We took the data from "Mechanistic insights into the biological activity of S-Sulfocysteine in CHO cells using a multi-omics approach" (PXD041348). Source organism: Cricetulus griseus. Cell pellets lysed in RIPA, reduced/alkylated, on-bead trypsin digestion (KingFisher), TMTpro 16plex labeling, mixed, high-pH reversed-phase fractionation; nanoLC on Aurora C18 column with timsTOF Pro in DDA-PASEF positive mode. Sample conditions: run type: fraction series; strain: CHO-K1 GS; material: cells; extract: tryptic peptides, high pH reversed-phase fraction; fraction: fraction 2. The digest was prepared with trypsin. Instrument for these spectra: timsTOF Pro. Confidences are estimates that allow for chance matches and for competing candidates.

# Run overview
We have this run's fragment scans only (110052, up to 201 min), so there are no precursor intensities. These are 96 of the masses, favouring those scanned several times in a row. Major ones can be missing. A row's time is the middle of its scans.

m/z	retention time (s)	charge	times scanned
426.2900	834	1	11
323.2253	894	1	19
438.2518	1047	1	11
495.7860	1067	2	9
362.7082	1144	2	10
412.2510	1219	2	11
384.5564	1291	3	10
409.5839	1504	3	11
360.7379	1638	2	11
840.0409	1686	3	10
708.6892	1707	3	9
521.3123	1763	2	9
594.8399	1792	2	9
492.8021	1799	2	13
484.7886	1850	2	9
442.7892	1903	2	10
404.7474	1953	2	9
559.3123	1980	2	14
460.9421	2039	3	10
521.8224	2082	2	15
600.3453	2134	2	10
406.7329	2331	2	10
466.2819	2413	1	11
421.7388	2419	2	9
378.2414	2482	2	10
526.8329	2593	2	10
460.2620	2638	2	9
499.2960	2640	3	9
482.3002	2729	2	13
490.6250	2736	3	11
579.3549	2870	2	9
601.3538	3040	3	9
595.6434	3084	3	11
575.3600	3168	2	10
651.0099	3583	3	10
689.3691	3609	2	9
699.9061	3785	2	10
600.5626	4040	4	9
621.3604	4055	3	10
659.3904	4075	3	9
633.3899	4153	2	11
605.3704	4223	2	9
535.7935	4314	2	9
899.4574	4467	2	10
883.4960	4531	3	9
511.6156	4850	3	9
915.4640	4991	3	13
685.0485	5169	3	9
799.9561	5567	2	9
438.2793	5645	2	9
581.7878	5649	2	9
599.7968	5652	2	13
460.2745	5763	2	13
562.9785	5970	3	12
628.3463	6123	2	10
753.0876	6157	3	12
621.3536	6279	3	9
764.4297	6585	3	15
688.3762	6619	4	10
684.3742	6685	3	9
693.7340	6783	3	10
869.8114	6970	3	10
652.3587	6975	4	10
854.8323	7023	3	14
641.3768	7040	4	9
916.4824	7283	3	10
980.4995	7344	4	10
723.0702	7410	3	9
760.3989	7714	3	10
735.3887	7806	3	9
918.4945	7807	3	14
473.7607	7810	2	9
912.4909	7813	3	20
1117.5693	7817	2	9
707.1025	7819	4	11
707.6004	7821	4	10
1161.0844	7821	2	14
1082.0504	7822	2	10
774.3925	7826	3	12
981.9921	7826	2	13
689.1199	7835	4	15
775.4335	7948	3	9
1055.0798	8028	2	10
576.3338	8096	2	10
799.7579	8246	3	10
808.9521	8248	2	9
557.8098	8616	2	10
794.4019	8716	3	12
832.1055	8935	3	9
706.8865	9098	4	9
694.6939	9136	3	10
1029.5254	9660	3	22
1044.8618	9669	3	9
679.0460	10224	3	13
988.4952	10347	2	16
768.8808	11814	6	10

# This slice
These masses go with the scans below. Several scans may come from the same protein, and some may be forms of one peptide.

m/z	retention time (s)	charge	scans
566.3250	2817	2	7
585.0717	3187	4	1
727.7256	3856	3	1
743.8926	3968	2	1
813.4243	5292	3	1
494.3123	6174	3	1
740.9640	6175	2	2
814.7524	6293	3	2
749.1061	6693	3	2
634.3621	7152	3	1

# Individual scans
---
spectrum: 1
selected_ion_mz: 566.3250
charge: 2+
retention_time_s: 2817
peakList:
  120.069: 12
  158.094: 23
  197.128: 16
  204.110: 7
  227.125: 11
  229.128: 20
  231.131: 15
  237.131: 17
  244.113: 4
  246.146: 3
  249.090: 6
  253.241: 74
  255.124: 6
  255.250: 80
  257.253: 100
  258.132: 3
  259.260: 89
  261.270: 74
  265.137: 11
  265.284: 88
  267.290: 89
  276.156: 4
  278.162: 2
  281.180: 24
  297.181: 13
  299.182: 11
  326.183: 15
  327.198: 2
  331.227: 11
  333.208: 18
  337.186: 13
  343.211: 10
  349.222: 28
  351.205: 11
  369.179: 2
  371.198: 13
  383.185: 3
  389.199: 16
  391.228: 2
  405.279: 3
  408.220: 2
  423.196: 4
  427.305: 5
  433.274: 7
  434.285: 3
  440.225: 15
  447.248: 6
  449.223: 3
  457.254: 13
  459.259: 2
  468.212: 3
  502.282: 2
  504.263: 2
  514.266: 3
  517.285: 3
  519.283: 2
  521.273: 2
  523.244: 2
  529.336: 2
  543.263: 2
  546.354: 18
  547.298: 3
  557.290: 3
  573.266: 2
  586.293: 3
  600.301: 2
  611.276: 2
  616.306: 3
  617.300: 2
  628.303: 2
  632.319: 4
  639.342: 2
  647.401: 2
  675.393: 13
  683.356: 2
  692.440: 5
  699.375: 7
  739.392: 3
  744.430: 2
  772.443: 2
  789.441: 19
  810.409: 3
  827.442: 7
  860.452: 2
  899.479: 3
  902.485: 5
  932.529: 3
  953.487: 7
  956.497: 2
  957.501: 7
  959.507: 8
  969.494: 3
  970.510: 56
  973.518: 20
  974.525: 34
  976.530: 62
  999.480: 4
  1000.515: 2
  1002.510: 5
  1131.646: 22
Likeliest peptide: (tmtpro)-QLENPAR (confidence 0.90)
From: Ubiquitin carboxyl-terminal hydrolase (Usp5, A0A8C2QCW6)
Annotated peaks:
y1-NH3+	158.094
y4++	229.128
y3-NH3+	326.183
y3+	343.211
a1+	405.279
b1+	433.274
y4-NH3+	440.225
y4+	457.254
b2-NH3+	529.336
b2+	546.354
y5+	586.293
a3+	647.401
b3+	675.393
y6+	699.375
b4+	789.441
parent+	1131.646

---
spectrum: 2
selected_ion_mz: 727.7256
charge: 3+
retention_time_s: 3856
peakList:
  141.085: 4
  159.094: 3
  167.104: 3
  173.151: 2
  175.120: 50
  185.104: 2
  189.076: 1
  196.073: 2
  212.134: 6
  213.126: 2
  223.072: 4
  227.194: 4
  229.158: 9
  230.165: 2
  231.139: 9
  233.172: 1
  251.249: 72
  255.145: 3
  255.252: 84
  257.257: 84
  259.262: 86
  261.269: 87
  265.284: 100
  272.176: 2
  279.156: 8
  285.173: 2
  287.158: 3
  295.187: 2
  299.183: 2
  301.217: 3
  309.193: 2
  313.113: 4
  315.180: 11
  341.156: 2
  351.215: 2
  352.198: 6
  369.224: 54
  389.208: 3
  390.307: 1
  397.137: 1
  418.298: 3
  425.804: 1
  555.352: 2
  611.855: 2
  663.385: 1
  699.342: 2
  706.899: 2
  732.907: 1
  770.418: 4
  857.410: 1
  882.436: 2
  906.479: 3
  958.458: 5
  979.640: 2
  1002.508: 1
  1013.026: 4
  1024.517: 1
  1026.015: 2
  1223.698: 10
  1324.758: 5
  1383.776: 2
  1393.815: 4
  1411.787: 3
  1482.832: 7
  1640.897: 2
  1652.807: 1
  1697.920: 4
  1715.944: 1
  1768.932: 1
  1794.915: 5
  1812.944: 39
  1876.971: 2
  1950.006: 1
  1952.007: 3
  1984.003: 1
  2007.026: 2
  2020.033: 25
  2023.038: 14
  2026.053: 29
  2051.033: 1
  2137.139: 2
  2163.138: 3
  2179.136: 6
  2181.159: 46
Likeliest peptide: (tmtpro)-LK(tmtpro)EEDTSAGTGDPPR (confidence 0.99)
From: Ubiquitin carboxyl-terminal hydrolase (Usp5, A0A8C2QCW6)
Annotated peaks:
y1+	175.120
y2-NH3+	255.145
y3-H2O+	351.215
y3-NH3+	352.198
y3+	369.224
a1+	390.307
b1+	418.298
b2++	425.804
y7+	699.342
b8-H2O++	732.907
y9+	857.410
y14++	882.436
y10+	958.458
b3+	979.640
b6+	1324.758
b7+	1411.787
b8+	1482.832
b10+	1640.897
b11+	1697.920
b12+	1812.944
parent+	2181.159

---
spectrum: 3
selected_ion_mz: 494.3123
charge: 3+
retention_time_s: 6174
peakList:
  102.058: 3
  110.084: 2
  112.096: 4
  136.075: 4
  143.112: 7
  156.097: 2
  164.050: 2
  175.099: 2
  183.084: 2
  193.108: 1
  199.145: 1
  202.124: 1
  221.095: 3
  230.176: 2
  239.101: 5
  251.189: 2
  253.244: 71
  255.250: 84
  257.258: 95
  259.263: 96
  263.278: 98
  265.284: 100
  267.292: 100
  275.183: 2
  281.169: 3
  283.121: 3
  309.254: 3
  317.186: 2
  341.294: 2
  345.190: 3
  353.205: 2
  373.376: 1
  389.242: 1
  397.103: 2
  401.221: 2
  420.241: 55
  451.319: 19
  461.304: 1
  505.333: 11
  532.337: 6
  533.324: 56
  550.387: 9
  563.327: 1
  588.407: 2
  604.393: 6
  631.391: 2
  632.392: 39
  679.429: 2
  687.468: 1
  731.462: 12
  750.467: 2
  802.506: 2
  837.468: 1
Likeliest peptide: (tmtpro)-DIVVAEVK(tmtpro) (confidence 0.99)
From: Molybdenum cofactor biosynthesis protein 1 (Mocs1, A0A8C2MQC8)
Annotated peaks:
b1+	420.241
y1+	451.319
a2+	505.333
b2+	533.324
y2+	550.387
a3+	604.393
b3+	632.392
y3+	679.429
b4+	731.462
y4+	750.467

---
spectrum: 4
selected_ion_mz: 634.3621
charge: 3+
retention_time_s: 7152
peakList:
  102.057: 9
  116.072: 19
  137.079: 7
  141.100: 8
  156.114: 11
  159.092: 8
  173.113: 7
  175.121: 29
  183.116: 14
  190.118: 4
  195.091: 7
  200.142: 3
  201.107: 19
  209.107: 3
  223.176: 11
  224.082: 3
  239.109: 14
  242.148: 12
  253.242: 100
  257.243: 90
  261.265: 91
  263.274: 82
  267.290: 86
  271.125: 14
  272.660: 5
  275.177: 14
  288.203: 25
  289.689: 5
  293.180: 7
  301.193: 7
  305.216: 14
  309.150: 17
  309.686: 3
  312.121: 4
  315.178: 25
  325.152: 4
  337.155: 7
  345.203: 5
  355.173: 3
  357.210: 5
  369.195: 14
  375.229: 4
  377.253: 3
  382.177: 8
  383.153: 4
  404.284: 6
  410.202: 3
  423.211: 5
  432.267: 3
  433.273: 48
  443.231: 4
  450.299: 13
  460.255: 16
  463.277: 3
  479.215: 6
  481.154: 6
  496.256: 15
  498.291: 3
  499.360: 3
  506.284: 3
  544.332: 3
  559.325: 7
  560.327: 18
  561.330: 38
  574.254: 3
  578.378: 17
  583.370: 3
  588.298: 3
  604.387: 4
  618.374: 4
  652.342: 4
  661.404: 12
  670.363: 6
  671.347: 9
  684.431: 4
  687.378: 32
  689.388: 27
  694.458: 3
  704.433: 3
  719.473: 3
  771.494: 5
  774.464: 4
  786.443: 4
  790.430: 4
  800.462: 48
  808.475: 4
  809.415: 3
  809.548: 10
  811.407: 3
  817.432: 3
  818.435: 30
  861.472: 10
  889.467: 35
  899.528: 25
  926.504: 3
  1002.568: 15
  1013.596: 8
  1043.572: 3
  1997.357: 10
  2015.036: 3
Likeliest peptide: (tmtpro)-QQQEALVLQVGDLR (confidence 0.99)
From: TATA element modulatory factor (Tmf1, G3GS63)
Annotated peaks:
y1+	175.121
y2+	288.203
intact tag	305.216
b1+	433.273
y4-NH3+	443.231
y4+	460.255
y9-NH3++	498.291
y5+	559.325
b2+	561.330
a3+	661.404
y6-NH3+	670.363
y6+	687.378
b3+	689.388
y7+	800.462
b4+	818.435
a5+	861.472
b5+	889.467
y8+	899.528
b6+	1002.568

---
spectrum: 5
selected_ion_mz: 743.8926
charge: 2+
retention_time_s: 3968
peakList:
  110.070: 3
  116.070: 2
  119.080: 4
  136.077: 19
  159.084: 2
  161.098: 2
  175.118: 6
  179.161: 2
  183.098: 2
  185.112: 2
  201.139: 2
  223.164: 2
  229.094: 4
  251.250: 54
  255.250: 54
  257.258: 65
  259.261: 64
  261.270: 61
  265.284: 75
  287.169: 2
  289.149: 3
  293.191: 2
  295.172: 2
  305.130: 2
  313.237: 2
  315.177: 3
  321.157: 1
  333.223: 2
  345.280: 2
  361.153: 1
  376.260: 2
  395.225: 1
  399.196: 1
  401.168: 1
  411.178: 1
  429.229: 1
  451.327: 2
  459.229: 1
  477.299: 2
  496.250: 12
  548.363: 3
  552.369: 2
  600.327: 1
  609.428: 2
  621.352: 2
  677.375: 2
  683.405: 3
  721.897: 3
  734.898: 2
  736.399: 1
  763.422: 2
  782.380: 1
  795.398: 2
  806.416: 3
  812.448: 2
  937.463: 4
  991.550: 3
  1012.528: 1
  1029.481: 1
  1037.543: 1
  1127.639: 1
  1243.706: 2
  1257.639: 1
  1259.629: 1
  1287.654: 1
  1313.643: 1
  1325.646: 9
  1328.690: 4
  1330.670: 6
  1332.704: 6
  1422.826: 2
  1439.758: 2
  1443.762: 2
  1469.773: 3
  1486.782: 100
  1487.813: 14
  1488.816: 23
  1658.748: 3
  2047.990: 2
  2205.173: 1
Likeliest peptide: (tmtpro)-STQAALDSAYR (confidence 0.90)
From: TATA element modulatory factor (Tmf1, G3GS63)
Annotated peaks:
imm Y	136.077
y1+	175.118
y2-NH3+	321.157
y4+	496.250
b3+	621.352
parent-H2O++	734.898
b5+	763.422
y7+	795.398
parent+	1486.782

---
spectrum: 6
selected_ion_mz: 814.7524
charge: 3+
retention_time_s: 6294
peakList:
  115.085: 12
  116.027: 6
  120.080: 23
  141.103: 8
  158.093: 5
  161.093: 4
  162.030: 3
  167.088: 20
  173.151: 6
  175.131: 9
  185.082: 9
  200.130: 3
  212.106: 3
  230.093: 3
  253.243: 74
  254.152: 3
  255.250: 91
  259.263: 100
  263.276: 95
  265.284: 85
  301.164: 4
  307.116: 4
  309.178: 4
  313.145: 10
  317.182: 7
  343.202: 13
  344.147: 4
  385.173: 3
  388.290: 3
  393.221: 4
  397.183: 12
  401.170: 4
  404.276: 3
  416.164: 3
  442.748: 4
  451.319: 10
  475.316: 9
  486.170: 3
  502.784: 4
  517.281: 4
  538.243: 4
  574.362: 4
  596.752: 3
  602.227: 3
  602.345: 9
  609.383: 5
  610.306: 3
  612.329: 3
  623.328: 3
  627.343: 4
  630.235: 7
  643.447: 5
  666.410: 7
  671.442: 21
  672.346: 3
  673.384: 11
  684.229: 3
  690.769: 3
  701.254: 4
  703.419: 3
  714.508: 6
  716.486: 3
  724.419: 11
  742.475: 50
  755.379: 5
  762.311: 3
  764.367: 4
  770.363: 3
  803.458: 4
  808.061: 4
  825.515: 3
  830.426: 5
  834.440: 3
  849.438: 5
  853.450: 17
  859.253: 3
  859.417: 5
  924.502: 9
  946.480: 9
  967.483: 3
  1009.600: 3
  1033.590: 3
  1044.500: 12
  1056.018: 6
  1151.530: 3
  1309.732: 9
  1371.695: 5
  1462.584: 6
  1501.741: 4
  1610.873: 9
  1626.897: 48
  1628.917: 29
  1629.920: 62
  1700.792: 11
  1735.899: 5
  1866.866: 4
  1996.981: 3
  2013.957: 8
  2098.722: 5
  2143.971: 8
Likeliest peptide: (tmtpro)-VAPVAPC(cam)ENEFAEDSAK(tmtpro) (confidence 0.99)
From: RIKEN cDNA A430005L14 gene (CUNH1orf174, A0A8C2LMB0)
Annotated peaks:
imm F	120.080
b1+	404.276
y1+	451.319
b2+	475.316
y3+	609.383
a4+	643.447
b4+	671.442
y4+	724.419
b5+	742.475
y5+	853.450
y6+	924.502
b10+	1371.695
b11-NH3+	1501.741
y12+	1700.792

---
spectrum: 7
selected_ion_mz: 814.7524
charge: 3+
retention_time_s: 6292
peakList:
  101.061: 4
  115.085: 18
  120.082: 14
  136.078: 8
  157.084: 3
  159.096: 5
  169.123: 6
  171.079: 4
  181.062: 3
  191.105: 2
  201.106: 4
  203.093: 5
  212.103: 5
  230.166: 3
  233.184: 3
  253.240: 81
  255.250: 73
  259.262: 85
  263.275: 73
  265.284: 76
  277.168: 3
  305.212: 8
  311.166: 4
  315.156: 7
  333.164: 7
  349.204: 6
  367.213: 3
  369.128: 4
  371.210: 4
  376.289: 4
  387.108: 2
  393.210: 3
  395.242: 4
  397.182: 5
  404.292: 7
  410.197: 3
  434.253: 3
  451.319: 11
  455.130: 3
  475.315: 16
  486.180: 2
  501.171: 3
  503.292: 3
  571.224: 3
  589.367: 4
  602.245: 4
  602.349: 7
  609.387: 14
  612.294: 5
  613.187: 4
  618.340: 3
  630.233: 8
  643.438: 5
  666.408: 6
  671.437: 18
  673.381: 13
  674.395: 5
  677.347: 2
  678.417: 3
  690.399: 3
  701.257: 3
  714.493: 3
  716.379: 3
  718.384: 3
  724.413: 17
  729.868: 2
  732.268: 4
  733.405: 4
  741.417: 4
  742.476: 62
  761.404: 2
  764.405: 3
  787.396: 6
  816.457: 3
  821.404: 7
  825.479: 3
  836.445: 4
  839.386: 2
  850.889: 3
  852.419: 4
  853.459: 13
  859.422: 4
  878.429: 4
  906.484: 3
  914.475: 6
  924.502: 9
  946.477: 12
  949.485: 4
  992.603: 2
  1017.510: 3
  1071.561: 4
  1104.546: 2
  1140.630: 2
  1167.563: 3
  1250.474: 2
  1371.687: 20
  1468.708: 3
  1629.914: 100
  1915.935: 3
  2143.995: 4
The same precursor as scan 6 and at about the same time. The peaks in common include scan 6's b2+, b4+, b5+, b10+, y1+, y3+, y4+ and y5+.
Likeliest peptide: (tmtpro)-VAPVAPC(cam)ENEFAEDSAK(tmtpro) (confidence 0.99)
From: RIKEN cDNA A430005L14 gene (CUNH1orf174, A0A8C2LMB0)
Annotated peaks:
imm F	120.082
intact tag	305.212
a1+	376.289
y1+	451.319
b2+	475.315
int PC(cam)EN	501.171
y3+	609.387
b4+	671.437
y4+	724.413
b5+	742.476
y12++	850.889
y5+	853.459
y6-H2O+	906.484
y7+	1071.561
b10+	1371.687

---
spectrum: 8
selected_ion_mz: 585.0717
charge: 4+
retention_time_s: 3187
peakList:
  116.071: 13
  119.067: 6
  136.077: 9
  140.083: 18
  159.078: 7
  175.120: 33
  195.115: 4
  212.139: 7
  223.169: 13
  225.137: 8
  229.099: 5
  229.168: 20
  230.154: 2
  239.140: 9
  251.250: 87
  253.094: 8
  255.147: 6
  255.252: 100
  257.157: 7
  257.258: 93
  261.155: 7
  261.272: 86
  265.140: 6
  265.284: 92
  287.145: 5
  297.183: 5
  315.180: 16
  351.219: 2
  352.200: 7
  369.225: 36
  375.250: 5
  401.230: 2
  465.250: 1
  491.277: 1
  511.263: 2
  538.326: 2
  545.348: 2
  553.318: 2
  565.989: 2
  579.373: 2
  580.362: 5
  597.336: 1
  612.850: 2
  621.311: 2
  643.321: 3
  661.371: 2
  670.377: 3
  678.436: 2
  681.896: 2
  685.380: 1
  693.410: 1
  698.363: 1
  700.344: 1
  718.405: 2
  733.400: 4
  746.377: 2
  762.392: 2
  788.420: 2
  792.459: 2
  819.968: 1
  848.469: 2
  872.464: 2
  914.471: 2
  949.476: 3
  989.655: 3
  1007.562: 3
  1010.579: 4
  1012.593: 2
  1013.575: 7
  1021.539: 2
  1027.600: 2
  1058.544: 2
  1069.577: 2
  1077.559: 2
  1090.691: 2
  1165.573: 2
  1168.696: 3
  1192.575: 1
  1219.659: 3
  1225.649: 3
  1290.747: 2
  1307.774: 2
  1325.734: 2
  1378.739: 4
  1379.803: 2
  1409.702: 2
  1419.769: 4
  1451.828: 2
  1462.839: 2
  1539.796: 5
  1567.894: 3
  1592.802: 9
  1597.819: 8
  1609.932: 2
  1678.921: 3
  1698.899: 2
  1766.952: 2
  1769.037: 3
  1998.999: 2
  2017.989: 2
Against scan 2, the neutral mass is about 156.10 Da heavier. The peaks in common include that scan's y1+ and y3+. Moved by the same mass: that scan's b7+ to 1567.894 (b8+ here).
Likeliest peptide: (tmtpro)-RLK(tmtpro)EEDTSAGTGDPPR (confidence 0.90)
From: Ubiquitin carboxyl-terminal hydrolase (Usp5, A0A8C2QCW6)
Annotated peaks:
y1+	175.120
y2-NH3+	255.147
y3-NH3+	352.200
y3+	369.225
b10+++	565.989
b6-NH3++	681.896
b9++	819.968
b6+	1379.803
b7-H2O+	1462.839
b8+	1567.894
b10-NH3+	1678.921

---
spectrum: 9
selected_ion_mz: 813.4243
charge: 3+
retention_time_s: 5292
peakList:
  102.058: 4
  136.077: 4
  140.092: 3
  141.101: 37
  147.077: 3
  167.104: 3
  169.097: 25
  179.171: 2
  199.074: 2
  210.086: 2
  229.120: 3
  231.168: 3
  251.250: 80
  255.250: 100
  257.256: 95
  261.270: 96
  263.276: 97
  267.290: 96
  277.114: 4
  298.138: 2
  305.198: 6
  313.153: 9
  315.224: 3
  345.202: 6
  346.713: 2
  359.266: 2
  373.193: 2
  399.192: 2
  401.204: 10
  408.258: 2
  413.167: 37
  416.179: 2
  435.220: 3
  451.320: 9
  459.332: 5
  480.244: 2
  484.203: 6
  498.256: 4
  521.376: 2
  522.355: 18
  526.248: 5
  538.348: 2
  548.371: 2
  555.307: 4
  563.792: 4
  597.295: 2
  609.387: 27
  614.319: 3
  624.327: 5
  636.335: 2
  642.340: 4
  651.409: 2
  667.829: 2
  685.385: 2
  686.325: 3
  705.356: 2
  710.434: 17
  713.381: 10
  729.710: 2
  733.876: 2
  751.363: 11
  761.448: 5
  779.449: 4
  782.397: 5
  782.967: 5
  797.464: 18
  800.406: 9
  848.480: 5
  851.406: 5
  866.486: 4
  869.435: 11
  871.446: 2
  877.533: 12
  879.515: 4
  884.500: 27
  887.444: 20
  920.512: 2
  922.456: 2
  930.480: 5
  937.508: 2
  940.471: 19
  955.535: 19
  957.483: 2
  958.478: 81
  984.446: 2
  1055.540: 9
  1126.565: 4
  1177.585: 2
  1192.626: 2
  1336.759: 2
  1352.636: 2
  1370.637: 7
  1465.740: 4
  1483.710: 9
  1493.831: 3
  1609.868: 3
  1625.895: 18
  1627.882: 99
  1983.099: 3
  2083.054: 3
Likeliest peptide: (tmtpro)-YSSASSAPAEDIASSTSAK(tmtpro) (confidence 0.99)
From: RIKEN cDNA A430005L14 gene (CUNH1orf174, A0A8C2LMB0)
Annotated peaks:
imm Y	136.077
int PAE	298.138
y3++	305.198
y4-H2O++	346.713
int PAED	413.167
y1+	451.320
y2+	522.355
int PAEDI	526.248
b2+	555.307
y3+	609.387
b3-H2O+	624.327
b3+	642.340
a4+	685.385
y4+	710.434
b4+	713.381
y5-H2O+	779.449
b5-H2O+	782.397
y5+	797.464
b5+	800.406
y6-H2O+	866.486
b6-H2O+	869.435
y6+	884.500
b6+	887.444
a7+	930.480
b7-H2O+	940.471
y7+	955.535
b7+	958.478
b8+	1055.540
b9+	1126.565
b11-H2O+	1352.636
b11+	1370.637
b12+	1483.710

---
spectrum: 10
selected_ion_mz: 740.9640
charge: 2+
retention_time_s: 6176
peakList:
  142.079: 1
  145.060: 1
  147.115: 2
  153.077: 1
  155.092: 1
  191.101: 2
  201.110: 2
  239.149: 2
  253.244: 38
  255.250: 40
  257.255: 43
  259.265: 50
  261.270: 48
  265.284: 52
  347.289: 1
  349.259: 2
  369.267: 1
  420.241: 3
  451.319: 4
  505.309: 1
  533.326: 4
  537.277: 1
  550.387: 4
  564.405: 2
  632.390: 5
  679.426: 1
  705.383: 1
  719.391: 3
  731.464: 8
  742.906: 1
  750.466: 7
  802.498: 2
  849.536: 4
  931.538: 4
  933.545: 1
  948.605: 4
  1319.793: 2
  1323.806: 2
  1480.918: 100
The same neutral mass as scan 3, in a different charge state and at about the same time. Shared peaks include that scan's b1+, b2+, b3+, b4+, y1+, y2+, y3+ and y4+.
Likeliest peptide: (tmtpro)-DIVVAEVK(tmtpro) (confidence 0.90)
From: Molybdenum cofactor biosynthesis protein 1 (Mocs1, A0A8C2MQC8)
Annotated peaks:
b1+	420.241
y1+	451.319
b2+	533.326
y2+	550.387
b3+	632.390
y3+	679.426
b4+	731.464
y4+	750.466
b5+	802.498
y5+	849.536
b6+	931.538
y6+	948.605
parent+	1480.918

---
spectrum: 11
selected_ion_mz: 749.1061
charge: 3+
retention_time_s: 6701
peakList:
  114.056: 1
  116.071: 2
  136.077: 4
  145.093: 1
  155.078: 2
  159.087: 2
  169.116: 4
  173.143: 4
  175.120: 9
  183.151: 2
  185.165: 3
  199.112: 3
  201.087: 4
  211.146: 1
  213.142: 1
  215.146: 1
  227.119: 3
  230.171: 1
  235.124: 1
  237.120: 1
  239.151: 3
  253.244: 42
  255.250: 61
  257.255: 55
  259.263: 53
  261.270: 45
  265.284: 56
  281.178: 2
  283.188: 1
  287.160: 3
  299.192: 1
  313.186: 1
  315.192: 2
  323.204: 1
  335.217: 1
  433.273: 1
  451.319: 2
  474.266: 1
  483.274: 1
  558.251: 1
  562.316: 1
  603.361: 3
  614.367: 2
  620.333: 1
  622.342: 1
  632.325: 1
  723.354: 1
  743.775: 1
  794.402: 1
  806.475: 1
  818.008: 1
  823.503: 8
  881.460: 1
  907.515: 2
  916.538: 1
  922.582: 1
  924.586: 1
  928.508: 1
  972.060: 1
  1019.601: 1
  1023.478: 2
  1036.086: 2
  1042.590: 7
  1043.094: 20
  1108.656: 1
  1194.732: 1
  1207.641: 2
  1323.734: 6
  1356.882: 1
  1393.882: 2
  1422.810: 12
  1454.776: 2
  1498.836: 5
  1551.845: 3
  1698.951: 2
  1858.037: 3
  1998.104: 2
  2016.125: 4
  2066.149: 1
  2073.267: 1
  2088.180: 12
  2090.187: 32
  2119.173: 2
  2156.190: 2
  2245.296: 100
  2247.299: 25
Likeliest peptide: (tmtpro)-QAEEEK(tmtpro)VPLPELVR (confidence 0.90)
From: Ubiquitin carboxyl-terminal hydrolase (Usp5, A0A8C2QCW6)
Annotated peaks:
y1+	175.120
b1+	433.273
y7-NH3+	806.475
y7+	823.503
y8+	922.582
b13++	1036.086
b6+	1323.734
b7+	1422.810
parent+	2245.296

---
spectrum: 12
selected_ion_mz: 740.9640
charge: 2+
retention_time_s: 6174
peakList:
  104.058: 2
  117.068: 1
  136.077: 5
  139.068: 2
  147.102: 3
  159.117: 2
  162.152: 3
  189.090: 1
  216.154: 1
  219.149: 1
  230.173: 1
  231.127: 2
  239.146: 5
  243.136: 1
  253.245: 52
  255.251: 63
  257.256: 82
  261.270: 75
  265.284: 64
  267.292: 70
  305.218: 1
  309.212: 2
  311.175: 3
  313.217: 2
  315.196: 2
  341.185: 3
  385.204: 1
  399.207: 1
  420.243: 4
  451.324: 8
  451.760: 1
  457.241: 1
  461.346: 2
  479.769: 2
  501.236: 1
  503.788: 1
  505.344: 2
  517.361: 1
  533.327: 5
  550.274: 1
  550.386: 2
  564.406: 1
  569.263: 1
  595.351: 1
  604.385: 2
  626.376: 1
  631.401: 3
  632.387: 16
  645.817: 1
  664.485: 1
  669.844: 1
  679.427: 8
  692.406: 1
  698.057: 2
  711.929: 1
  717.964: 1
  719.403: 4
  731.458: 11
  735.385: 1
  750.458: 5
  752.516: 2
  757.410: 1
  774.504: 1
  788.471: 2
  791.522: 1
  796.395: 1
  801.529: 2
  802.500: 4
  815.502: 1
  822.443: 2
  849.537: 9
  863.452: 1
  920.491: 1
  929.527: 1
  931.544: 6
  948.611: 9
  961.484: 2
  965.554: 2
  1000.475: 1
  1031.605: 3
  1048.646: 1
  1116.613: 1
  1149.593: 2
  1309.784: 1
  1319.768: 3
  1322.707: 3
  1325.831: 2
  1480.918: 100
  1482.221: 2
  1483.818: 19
Same precursor as scan 10 and at about the same time. Recurring here: that scan's b5+, b6+, y1+, y2+, y3+, y4+, y5+ and y6+.
Likeliest peptide: (tmtpro)-DIVVAEVK(tmtpro) (confidence 0.90)
From: Molybdenum cofactor biosynthesis protein 1 (Mocs1, A0A8C2MQC8)
Annotated peaks:
b1+	420.243
y1+	451.324
b2+	533.327
y2+	550.386
b3+	632.387
y3+	679.427
b4+	731.458
y4+	750.458
a5+	774.504
b5+	802.500
y5+	849.537
b6+	931.544
y6+	948.611
parent+	1480.918

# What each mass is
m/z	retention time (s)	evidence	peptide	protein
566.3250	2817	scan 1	(tmtpro)-QLENPAR	Usp5
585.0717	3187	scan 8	(tmtpro)-RLK(tmtpro)EEDTSAGTGDPPR	Usp5
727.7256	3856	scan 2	(tmtpro)-LK(tmtpro)EEDTSAGTGDPPR	Usp5
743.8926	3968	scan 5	(tmtpro)-STQAALDSAYR	Tmf1
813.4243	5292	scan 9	(tmtpro)-YSSASSAPAEDIASSTSAK(tmtpro)	CUNH1orf174
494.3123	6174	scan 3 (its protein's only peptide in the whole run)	(tmtpro)-DIVVAEVK(tmtpro)	Mocs1 (rests on one peptide)
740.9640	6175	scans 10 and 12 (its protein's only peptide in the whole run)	(tmtpro)-DIVVAEVK(tmtpro)	Mocs1 (rests on one peptide)
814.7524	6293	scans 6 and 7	(tmtpro)-VAPVAPC(cam)ENEFAEDSAK(tmtpro)	CUNH1orf174
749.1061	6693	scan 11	(tmtpro)-QAEEEK(tmtpro)VPLPELVR	Usp5
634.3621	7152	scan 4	(tmtpro)-QQQEALVLQVGDLR	Tmf1

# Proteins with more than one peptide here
- Scans 1, 2, 8 and 11: 4 peptides of Ubiquitin carboxyl-terminal hydrolase (Usp5, A0A8C2QCW6). These scans cover residues 78-93, 185-191 and 511-524 of its 858 residues.
- Scans 4 and 5: 2 peptides of TATA element modulatory factor (Tmf1, G3GS63). These scans cover residues 656-666 and 710-723 of its 1094 residues.
- Scans 6, 7 and 9: 2 peptides of RIKEN cDNA A430005L14 gene (CUNH1orf174, A0A8C2LMB0). These scans cover residues 21-39 and 85-101 of its 232 residues.